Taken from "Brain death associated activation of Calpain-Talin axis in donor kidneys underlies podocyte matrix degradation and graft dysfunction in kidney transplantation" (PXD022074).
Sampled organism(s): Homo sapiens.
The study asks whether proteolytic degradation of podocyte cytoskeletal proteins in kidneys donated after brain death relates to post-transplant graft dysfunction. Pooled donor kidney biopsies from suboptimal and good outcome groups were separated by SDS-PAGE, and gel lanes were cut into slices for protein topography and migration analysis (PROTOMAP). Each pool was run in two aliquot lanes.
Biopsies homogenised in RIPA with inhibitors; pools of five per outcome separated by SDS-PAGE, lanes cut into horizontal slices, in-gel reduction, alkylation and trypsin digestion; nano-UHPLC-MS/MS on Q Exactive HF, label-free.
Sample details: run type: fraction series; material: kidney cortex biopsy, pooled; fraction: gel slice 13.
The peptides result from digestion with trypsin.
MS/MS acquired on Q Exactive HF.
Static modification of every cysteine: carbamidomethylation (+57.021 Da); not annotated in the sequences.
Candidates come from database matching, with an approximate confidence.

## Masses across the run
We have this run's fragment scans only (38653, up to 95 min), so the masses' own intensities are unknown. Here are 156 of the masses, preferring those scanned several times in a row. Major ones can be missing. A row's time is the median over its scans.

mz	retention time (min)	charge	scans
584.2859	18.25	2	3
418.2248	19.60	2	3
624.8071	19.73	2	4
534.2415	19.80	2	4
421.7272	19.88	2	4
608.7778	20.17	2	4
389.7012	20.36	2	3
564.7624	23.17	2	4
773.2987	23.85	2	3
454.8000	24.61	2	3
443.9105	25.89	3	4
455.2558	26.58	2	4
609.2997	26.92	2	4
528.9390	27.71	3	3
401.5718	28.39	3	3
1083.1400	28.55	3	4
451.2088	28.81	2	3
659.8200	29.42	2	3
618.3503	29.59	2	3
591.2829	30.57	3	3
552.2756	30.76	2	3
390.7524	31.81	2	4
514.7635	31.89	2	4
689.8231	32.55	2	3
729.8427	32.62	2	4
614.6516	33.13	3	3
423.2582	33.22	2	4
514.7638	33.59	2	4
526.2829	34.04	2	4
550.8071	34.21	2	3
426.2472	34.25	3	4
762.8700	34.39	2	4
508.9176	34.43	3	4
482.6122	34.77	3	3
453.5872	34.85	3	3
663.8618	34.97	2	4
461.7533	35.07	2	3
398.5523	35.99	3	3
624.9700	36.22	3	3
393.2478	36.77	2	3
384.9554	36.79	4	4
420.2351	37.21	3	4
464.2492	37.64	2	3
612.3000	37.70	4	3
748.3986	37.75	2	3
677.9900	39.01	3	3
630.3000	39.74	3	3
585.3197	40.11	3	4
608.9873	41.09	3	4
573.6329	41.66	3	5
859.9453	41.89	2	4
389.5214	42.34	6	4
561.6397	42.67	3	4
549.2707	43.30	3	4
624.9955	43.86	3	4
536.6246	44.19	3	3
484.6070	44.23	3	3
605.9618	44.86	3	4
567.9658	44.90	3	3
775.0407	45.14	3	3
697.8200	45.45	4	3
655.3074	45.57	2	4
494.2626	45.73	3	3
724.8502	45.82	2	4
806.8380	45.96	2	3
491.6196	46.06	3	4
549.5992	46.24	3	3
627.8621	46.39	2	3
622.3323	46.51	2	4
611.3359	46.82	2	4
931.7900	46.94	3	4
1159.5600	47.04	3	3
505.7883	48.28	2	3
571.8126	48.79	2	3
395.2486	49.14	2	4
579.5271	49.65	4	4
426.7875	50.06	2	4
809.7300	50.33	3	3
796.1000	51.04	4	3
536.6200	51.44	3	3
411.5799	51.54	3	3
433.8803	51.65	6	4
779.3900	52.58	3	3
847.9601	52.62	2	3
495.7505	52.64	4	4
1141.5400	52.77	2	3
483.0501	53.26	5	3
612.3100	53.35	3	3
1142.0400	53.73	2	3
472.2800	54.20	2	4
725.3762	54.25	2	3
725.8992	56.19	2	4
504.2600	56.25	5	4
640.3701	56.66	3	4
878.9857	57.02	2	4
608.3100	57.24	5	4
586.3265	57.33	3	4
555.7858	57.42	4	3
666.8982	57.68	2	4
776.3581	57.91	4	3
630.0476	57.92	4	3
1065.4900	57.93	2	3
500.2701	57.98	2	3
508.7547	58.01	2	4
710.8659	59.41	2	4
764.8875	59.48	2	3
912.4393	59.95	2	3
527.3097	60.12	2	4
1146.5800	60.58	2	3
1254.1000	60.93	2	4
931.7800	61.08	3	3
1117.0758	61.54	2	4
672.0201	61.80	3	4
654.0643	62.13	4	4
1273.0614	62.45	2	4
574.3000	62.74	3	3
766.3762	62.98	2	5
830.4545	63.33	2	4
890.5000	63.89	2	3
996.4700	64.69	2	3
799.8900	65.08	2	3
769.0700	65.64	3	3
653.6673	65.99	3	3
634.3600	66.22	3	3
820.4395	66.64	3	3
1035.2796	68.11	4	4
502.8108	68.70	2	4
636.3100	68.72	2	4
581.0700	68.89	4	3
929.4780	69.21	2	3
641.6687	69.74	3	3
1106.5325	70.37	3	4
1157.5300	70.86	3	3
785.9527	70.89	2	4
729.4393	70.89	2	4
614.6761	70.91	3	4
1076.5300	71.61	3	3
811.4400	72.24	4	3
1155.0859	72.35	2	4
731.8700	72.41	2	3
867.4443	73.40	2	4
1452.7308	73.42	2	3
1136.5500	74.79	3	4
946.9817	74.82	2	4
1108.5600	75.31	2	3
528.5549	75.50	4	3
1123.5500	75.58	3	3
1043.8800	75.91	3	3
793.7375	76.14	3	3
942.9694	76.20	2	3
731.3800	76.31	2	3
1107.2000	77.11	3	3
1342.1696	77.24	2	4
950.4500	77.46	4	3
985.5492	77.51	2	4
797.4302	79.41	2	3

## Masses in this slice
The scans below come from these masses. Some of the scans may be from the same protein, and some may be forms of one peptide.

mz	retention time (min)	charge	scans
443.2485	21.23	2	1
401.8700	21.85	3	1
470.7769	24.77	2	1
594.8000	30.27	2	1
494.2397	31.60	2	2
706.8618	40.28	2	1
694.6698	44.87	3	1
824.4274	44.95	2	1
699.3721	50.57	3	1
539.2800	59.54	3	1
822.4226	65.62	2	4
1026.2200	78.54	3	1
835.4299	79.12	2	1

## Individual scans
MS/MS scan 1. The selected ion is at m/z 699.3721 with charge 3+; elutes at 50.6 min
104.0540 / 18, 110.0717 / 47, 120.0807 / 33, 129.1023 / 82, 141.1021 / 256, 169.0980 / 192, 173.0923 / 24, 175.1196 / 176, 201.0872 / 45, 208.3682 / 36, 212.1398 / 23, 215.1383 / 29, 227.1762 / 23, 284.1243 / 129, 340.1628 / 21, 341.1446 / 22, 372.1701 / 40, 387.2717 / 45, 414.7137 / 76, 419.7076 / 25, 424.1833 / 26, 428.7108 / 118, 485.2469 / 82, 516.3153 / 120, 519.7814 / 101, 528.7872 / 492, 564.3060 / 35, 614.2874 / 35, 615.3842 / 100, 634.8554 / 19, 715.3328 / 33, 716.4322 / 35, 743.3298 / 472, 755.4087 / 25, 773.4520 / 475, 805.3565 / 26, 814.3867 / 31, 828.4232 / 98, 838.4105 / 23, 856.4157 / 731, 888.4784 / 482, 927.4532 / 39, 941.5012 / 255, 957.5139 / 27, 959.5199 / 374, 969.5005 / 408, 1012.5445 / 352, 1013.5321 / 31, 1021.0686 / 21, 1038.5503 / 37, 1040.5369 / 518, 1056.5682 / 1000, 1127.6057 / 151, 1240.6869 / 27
Match: AREQEELLAPADGTVELVR
Match confidence: 0.99
Close rivals: none found
From: Thymidine phosphorylase (TYMP, P19971)
Matched peaks: 175.1196 = y1+ | 387.2717 = y3+ | 516.3153 = y4+ | 615.3842 = y5+ | 716.4322 = y6+ | 773.4520 = y7+ | 888.4784 = y8+ | 959.5199 = y9+ | 1056.5682 = y10+ | 528.7872 = y10++ | 1127.6057 = y11+ | 564.3060 = y11++ | 1240.6869 = y12+ | 485.2469 = b4+ | 614.2874 = b5+ | 743.3298 = b6+ | 372.1701 = b6++ | 856.4157 = b7+ | 428.7108 = b7++ | 969.5005 = b8+ | 1040.5369 = b9+ | 941.5012 = y9-H2O+ | 1038.5503 = y10-H2O+ | 519.7814 = y10-H2O++ | 340.1628 = b3-NH3+ | 838.4105 = b7-H2O+ | 419.7076 = b7-H2O++ | 715.3328 = a6+ | 828.4232 = a7+ | 1012.5445 = a9+ | 141.1021 = internal AP-CO | 169.0980 = internal AP | 227.1762 = internal LL | 284.1243 = internal PAD | 341.1446 = internal PADG

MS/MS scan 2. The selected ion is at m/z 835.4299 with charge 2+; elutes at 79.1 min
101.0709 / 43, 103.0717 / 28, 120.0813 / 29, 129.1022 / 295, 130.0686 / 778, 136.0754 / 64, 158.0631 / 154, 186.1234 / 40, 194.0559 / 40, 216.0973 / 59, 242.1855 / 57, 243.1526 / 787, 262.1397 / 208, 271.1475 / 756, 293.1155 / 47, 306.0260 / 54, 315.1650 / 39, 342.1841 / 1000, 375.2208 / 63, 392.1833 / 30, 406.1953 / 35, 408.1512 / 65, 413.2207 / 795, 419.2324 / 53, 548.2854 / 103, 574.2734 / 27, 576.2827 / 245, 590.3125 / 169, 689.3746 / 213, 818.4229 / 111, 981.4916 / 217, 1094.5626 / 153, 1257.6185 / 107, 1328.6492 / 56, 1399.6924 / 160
Match: (+26)-MLAAYLYEVSQLKD
Match confidence: 0.90
Close rivals: none found
From: Cytosolic non-specific dipeptidase (CNDP2, Q96KP4)
Matched peaks: 262.1397 = y2+ | 375.2208 = y3+ | 590.3125 = y5+ | 818.4229 = y7+ | 1094.5626 = y9+ | 1257.6185 = y10+ | 1328.6492 = y11+ | 1399.6924 = y12+ | 158.0631 = b1+ | 271.1475 = b2+ | 342.1841 = b3+ | 413.2207 = b4+ | 576.2827 = b5+ | 689.3746 = b6+ | 981.4916 = b8+ | 130.0686 = a1+ | 243.1526 = a2+ | 548.2854 = a5+ | 216.0973 = internal SQ | 242.1855 = internal LK | 315.1650 = internal VSQ | 392.1833 = internal YEV | 406.1953 = internal LYE | 101.0709 = Q immonium | 136.0754 = Y immonium

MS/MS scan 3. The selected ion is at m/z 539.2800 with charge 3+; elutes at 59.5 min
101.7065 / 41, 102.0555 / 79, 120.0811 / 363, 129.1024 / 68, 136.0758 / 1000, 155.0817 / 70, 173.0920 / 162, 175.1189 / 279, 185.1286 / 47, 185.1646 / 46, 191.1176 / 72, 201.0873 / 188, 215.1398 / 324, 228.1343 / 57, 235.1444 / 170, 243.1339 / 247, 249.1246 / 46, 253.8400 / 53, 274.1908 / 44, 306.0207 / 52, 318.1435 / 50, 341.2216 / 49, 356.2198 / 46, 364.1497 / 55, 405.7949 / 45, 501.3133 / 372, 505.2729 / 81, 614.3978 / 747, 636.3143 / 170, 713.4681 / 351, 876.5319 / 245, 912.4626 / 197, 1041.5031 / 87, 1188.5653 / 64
Match: LELAFEYLMSKDR isolated at M+1
Match confidence: 0.99
Close rivals: none found
From: Sorting nexin-17 (SNX17, Q15036)
Matched peaks: 175.1189 = y1+ | 505.2729 = y4+ | 636.3143 = y5+ | 912.4626 = y7+ | 1041.5031 = y8+ | 1188.5653 = y9+ | 243.1339 = b2+ | 356.2198 = b3+ | 215.1398 = a2+ | 185.1286 = internal LA | 102.0555 = E immonium | 120.0811 = F immonium | 136.0758 = Y immonium

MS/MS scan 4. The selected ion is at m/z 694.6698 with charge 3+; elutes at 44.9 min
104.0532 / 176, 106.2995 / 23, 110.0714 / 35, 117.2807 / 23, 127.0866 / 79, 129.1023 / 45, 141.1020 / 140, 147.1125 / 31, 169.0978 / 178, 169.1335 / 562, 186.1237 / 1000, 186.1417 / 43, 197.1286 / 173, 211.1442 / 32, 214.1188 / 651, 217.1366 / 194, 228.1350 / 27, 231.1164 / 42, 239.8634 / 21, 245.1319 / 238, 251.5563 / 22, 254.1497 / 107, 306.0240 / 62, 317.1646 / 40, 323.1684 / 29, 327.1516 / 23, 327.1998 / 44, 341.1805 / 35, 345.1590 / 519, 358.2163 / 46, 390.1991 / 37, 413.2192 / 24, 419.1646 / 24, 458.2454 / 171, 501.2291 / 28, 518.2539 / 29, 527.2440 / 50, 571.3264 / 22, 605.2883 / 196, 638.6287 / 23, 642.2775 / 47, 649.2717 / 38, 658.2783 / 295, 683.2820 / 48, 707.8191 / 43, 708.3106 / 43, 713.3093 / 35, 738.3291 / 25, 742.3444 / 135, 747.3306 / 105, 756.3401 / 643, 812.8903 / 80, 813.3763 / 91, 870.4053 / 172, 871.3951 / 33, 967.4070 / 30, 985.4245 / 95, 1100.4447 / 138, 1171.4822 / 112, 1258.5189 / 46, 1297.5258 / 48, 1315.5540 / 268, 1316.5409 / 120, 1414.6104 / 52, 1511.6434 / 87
Match: NVMLLPVGSADDGAHSQNEK
Match confidence: 0.99
Close rivals: none found
From: Cytosolic non-specific dipeptidase (CNDP2, Q96KP4)
Matched peaks: 147.1125 = y1+ | 390.1991 = y3+ | 518.2539 = y4+ | 605.2883 = y5+ | 742.3444 = y6+ | 813.3763 = y7+ | 870.4053 = y8+ | 985.4245 = y9+ | 1100.4447 = y10+ | 1171.4822 = y11+ | 1258.5189 = y12+ | 1315.5540 = y13+ | 658.2783 = y13++ | 1414.6104 = y14+ | 707.8191 = y14++ | 1511.6434 = y15+ | 756.3401 = y15++ | 812.8903 = y16++ | 214.1188 = b2+ | 345.1590 = b3+ | 458.2454 = b4+ | 571.3264 = b5+ | 129.1023 = y1-H2O+ | 501.2291 = y4-NH3+ | 967.4070 = y9-H2O+ | 1297.5258 = y13-H2O+ | 649.2717 = y13-H2O++ | 747.3306 = y15-H2O++ | 327.1516 = b3-H2O+ | 186.1237 = a2+ | 317.1646 = a3+ | 169.1335 = internal PV-CO | 197.1286 = internal PV | 211.1442 = internal LP | 217.1366 = internal ML-CO | 231.1164 = internal VM | 245.1319 = internal ML | 254.1497 = internal PVG | 341.1805 = internal PVGS | 358.2163 = internal MLL | 527.2440 = internal PVGSAD | 104.0532 = M immonium | 110.0714 = H immonium

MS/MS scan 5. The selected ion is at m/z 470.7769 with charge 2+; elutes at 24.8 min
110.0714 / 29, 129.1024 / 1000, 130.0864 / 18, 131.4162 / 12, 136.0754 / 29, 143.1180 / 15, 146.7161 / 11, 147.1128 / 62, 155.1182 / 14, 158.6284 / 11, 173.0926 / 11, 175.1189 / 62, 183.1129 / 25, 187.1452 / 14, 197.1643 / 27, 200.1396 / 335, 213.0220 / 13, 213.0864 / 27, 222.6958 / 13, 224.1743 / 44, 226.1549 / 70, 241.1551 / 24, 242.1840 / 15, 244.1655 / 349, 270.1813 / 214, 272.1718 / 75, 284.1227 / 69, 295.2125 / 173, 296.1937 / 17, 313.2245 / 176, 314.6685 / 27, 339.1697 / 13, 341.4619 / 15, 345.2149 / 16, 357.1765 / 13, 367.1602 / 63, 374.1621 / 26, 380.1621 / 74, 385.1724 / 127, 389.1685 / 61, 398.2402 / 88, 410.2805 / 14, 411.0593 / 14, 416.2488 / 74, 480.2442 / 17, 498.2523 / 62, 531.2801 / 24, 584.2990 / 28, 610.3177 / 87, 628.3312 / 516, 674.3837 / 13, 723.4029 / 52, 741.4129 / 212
Match: AKLPPVCR
Match confidence: 0.90
Close rivals: none found
From: Unconventional myosin-XVIIIb (MYO18B, Q8IUG5)
Matched peaks: 175.1189 = y1+ | 531.2801 = y4+ | 628.3312 = y5+ | 314.6685 = y5++ | 741.4129 = y6+ | 200.1396 = b2+ | 313.2245 = b3+ | 410.2805 = b4+ | 183.1129 = b2-NH3+ | 295.2125 = b3-H2O+ | 296.1937 = b3-NH3+

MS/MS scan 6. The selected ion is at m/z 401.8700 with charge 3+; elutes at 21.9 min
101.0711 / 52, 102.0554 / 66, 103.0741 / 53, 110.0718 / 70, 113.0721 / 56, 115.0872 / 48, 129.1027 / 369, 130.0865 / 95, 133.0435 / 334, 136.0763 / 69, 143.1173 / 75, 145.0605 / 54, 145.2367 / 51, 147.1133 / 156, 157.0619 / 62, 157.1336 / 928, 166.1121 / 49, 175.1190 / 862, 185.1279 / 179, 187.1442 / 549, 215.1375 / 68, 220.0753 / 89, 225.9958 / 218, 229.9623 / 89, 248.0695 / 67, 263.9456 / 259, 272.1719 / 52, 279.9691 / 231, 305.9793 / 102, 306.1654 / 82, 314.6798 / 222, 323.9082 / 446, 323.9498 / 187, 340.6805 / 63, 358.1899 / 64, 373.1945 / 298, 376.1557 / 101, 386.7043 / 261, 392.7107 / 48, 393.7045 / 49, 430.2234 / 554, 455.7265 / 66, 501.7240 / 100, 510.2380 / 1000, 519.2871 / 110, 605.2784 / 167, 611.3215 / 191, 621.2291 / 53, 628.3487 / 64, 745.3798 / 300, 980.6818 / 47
Match: ALCSGSPAERR
Match confidence: 0.99
Close rivals: none found
From: Thymidine phosphorylase (TYMP, P19971)
Matched peaks: 175.1190 = y1+ | 166.1121 = y2++ | 628.3487 = y5+ | 314.6798 = y5++ | 358.1899 = y6++ | 386.7043 = y7++ | 430.2234 = y8++ | 510.2380 = y9++ | 185.1279 = b2+ | 611.3215 = y5-NH3+ | 306.1654 = y5-NH3++ | 501.7240 = y9-NH3++ | 157.1336 = a2+ | 145.0605 = internal SG | 220.0753 = internal CS-CO | 248.0695 = internal CS | 102.0554 = E immonium | 133.0435 = C(cam) immonium

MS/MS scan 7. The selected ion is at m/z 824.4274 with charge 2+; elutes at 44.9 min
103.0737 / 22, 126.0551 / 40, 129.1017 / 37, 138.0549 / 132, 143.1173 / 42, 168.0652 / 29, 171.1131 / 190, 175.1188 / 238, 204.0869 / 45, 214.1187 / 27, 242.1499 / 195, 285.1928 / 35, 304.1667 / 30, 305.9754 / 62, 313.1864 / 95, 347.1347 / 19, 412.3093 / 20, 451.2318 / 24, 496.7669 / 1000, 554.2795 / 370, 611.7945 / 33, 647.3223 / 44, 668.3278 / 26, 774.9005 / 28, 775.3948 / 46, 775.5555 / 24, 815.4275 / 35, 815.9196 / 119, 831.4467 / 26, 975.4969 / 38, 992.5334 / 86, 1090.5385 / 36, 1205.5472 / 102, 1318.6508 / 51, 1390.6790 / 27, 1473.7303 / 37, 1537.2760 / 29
Match: VAAALDDGSALGRFER
Match confidence: 0.99
Close rivals: none found
From: Thymidine phosphorylase (TYMP, P19971)
Matched peaks: 175.1188 = y1+ | 451.2318 = y3+ | 992.5334 = y9+ | 496.7669 = y9++ | 554.2795 = y10++ | 611.7945 = y11++ | 668.3278 = y12++ | 774.9005 = y15++ | 171.1131 = b2+ | 242.1499 = b3+ | 313.1864 = b4+ | 1473.7303 = b15+ | 647.3223 = y5-NH3+ | 831.4467 = y7-NH3+ | 975.4969 = y9-NH3+ | 1090.5385 = y10-NH3+ | 1205.5472 = y11-NH3+ | 1318.6508 = y12-NH3+ | 143.1173 = a2+ | 285.1928 = a4+ | 815.4275 = parent-H2O++ | 815.9196 = parent-NH3++ | 214.1187 = internal AAA

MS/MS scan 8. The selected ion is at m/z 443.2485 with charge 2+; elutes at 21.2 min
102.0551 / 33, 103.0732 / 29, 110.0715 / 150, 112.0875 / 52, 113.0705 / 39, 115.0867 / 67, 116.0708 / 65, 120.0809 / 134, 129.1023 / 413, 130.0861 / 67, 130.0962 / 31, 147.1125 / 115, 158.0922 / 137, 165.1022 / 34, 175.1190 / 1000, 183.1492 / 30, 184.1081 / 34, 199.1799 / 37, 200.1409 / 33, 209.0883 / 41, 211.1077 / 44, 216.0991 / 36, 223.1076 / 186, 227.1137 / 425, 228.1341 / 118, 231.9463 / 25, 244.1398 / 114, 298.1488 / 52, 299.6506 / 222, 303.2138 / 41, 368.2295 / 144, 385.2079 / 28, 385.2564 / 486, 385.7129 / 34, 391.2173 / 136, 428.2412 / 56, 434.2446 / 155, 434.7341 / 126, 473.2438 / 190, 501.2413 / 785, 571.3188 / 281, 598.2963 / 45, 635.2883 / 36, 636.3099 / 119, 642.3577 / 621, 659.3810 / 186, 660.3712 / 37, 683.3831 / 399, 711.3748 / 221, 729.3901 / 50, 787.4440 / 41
Match: SRAGEPLR
Match confidence: 0.90
Close rivals: none found
From: Thymidine phosphorylase (TYMP, P19971)
Matched peaks: 175.1190 = y1+ | 385.2564 = y3+ | 571.3188 = y5+ | 642.3577 = y6+ | 244.1398 = b2+ | 501.2413 = b5+ | 598.2963 = b6+ | 299.6506 = b6++ | 711.3748 = b7+ | 158.0922 = y1-NH3+ | 368.2295 = y3-NH3+ | 391.2173 = y7-NH3++ | 227.1137 = b2-NH3+ | 298.1488 = b3-NH3+ | 473.2438 = a5+ | 683.3831 = a7+ | 434.2446 = parent-H2O++ | 434.7341 = parent-NH3++ | 102.0551 = E immonium | 112.0875 = R-NH3 immonium

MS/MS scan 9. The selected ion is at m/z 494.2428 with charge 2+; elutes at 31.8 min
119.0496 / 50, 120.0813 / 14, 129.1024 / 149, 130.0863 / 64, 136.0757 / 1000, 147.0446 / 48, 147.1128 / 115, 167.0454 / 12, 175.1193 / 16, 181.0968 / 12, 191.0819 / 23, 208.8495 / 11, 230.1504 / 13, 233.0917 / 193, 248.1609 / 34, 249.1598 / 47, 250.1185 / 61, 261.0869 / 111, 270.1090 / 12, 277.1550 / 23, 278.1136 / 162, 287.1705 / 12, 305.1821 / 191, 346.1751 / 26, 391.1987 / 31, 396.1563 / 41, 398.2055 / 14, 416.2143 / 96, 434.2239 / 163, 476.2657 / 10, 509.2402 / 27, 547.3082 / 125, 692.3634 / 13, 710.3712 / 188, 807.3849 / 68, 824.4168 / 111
Match: YNYIEGTK
Match confidence: 0.99
Close rivals: none found
From: Cytosolic non-specific dipeptidase (CNDP2, Q96KP4)
Matched peaks: 147.1128 = y1+ | 248.1609 = y2+ | 305.1821 = y3+ | 434.2239 = y4+ | 547.3082 = y5+ | 710.3712 = y6+ | 824.4168 = y7+ | 278.1136 = b2+ | 129.1024 = y1-H2O+ | 130.0863 = y1-NH3+ | 230.1504 = y2-H2O+ | 287.1705 = y3-H2O+ | 416.2143 = y4-H2O+ | 692.3634 = y6-H2O+ | 807.3849 = y7-NH3+ | 261.0869 = b2-NH3+ | 250.1185 = a2+ | 249.1598 = internal YI-CO | 277.1550 = internal YI | 391.1987 = internal NYI | 136.0757 = Y immonium

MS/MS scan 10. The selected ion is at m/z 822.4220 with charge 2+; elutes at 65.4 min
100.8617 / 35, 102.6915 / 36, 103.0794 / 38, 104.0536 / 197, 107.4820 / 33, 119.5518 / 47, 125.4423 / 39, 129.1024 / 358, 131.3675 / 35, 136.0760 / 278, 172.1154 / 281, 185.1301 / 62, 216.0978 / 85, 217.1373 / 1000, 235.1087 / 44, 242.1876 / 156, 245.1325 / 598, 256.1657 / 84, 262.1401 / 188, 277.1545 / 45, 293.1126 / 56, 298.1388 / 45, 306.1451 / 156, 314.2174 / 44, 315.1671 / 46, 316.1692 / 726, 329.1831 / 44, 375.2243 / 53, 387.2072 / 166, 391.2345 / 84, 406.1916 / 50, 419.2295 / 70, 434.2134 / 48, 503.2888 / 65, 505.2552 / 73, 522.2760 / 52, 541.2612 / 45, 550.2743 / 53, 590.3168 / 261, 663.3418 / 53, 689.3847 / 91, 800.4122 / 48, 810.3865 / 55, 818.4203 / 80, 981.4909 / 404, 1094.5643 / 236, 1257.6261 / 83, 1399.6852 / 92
Compared with scan 2, this peptide measures about 26.02 Da lighter. Shared peaks include scan 2's y2+, y3+, y5+, y7+, y9+ and y10+. Shifted by that mass: that scan's b2+ to 245.1325, b3+ to 316.1692, b4+ to 387.2072, b5+ to 550.2743.
Match: MLAAYLYEVSQLKD
Match confidence: 0.99
Close rivals: none found
From: Cytosolic non-specific dipeptidase (CNDP2, Q96KP4)
Matched peaks: 262.1401 = y2+ | 375.2243 = y3+ | 503.2888 = y4+ | 590.3168 = y5+ | 689.3847 = y6+ | 818.4203 = y7+ | 981.4909 = y8+ | 1094.5643 = y9+ | 1257.6261 = y10+ | 245.1325 = b2+ | 316.1692 = b3+ | 387.2072 = b4+ | 550.2743 = b5+ | 800.4122 = y7-H2O+ | 217.1373 = a2+ | 522.2760 = a5+ | 185.1301 = internal LA | 216.0978 = internal SQ | 235.1087 = internal AY | 242.1876 = internal LK | 256.1657 = internal LAA | 277.1545 = internal YL | 293.1126 = internal YE | 306.1451 = internal AAY | 315.1671 = internal VSQ | 329.1831 = internal SQL | 419.2295 = internal LAAY | 104.0536 = M immonium | 136.0760 = Y immonium

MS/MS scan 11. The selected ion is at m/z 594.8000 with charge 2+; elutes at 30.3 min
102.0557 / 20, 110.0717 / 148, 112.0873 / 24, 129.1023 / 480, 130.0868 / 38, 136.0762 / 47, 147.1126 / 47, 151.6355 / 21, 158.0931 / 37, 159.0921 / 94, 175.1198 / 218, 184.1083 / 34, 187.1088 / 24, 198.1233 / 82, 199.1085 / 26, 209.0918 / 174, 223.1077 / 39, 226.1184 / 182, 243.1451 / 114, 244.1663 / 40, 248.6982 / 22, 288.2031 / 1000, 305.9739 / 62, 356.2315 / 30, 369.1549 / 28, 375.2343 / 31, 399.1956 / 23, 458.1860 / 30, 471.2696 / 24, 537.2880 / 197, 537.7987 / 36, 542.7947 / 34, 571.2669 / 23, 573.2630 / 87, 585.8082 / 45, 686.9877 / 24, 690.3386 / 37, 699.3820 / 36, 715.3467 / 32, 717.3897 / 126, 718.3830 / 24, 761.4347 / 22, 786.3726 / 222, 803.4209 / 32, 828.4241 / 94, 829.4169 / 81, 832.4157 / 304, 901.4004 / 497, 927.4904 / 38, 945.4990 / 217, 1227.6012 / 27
Match: DGGRLSEADIR
Match confidence: 0.99
Close rivals: none found
From: Thymidine phosphorylase (TYMP, P19971)
Matched peaks: 175.1198 = y1+ | 288.2031 = y2+ | 690.3386 = y6+ | 803.4209 = y7+ | 537.2880 = y10++ | 715.3467 = b7+ | 786.3726 = b8+ | 901.4004 = b9+ | 158.0931 = y1-NH3+ | 369.1549 = b4-NH3+ | 102.0557 = E immonium | 112.0873 = R-NH3 immonium
Looks chimeric with: NKIDVNEISR, charge 2, m/z 594.32; its peaks: 243.1451 = b2+ | 356.2315 = b3+ | 375.2343 = y3+ | 717.3897 = y6+ | 832.4157 = y7+ | 945.4990 = y8+

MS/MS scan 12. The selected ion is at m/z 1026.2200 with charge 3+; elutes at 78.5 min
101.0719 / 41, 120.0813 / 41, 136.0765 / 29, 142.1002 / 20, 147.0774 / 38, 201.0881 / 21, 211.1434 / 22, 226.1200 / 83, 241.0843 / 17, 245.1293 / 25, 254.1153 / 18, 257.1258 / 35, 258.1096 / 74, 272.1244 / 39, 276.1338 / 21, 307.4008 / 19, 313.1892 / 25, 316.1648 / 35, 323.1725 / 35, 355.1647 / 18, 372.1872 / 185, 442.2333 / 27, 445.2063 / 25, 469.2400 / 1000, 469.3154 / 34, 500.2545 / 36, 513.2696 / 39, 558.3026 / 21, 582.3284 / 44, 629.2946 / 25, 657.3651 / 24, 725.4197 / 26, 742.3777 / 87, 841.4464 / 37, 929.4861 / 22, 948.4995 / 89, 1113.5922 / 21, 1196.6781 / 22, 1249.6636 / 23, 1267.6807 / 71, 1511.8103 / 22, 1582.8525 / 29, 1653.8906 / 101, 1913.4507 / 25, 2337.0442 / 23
Match: ALQEALVLSDRAPFAAPSPFAELVLPPQQ isolated at M+1
Match confidence: 0.90
Close rivals: none found
From: Thymidine phosphorylase (TYMP, P19971)
Matched peaks: 147.0774 = y1+ | 372.1872 = y3+ | 469.2400 = y4+ | 582.3284 = y5+ | 313.1892 = b3+ | 442.2333 = b4+ | 513.2696 = b5+ | 725.4197 = b7+ | 1196.6781 = b11+ | 1267.6807 = b12+ | 1511.8103 = b14+ | 1582.8525 = b15+ | 1653.8906 = b16+ | 257.1258 = y2-H2O+ | 258.1096 = y2-NH3+ | 355.1647 = y3-NH3+ | 201.0881 = internal EA | 211.1434 = internal LP | 226.1200 = internal PQ | 245.1293 = internal PF | 316.1648 = internal APF | 323.1725 = internal PPQ | 445.2063 = internal PFAE | 500.2545 = internal PSPFA | 629.2946 = internal PSPFAE | 657.3651 = internal PFAELV | 101.0719 = Q immonium | 120.0813 = F immonium

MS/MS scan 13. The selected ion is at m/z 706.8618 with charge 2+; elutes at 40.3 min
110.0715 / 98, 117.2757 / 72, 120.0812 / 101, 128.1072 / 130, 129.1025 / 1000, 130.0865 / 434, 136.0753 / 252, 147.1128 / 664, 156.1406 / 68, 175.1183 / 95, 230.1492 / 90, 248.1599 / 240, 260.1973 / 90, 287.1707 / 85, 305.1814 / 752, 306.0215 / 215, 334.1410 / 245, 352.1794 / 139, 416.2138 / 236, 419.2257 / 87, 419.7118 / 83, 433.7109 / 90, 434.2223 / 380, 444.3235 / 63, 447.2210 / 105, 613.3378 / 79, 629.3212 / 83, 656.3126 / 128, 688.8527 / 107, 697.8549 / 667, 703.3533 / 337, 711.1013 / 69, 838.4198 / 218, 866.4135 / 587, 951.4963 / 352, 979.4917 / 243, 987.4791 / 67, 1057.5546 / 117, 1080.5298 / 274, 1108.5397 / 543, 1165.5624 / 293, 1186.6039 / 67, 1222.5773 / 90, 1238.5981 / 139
Relative to scan 9, this peptide measures about 425.24 Da heavier. The peaks in common include that scan's y1+, y2+, y3+ and y4+. Moved by the same mass: that scan's b2+ to 703.3533 (b5+ here).
Match: (ac)-LNRYNYIEGTK
Match confidence: 0.85
Close rivals: none found
From: Cytosolic non-specific dipeptidase (CNDP2, Q96KP4)
Matched peaks: 147.1128 = y1+ | 248.1599 = y2+ | 305.1814 = y3+ | 434.2223 = y4+ | 987.4791 = y8+ | 703.3533 = b5+ | 352.1794 = b5++ | 866.4135 = b6+ | 433.7109 = b6++ | 979.4917 = b7+ | 1108.5397 = b8+ | 1165.5624 = b9+ | 129.1025 = y1-H2O+ | 130.0865 = y1-NH3+ | 230.1492 = y2-H2O+ | 287.1707 = y3-H2O+ | 416.2138 = y4-H2O+ | 128.1072 = a1+ | 838.4198 = a6+ | 697.8549 = parent-H2O++ | 136.0753 = Y immonium

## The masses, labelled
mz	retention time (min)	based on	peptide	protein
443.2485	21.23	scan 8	SRAGEPLR	TYMP
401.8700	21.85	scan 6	ALCSGSPAERR	TYMP
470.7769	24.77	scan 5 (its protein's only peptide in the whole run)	AKLPPVCR	MYO18B (rests on one peptide)
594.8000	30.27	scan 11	DGGRLSEADIR	TYMP
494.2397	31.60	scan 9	YNYIEGTK	CNDP2
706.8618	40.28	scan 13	(ac)-LNRYNYIEGTK	CNDP2
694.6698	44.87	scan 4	NVMLLPVGSADDGAHSQNEK	CNDP2
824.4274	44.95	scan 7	VAAALDDGSALGRFER	TYMP
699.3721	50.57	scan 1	AREQEELLAPADGTVELVR	TYMP
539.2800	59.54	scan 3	LELAFEYLMSKDR isolated at M+1	SNX17
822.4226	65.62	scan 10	MLAAYLYEVSQLKD	CNDP2
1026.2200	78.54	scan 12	ALQEALVLSDRAPFAAPSPFAELVLPPQQ isolated at M+1	TYMP
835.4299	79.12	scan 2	(+26)-MLAAYLYEVSQLKD	CNDP2

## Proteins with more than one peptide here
- Scans 1, 6, 7, 8, 11 and 12: 6 peptides of Thymidine phosphorylase (TYMP, P19971). These scans cover residues 45-55, 330-345, 359-369, 375-393, 409-416 and 454-482 of its 482 residues.
- Scans 2, 4, 9, 10 and 13: 4 peptides of Cytosolic non-specific dipeptidase (CNDP2, Q96KP4). These scans cover residues 431-475 of its 475 residues.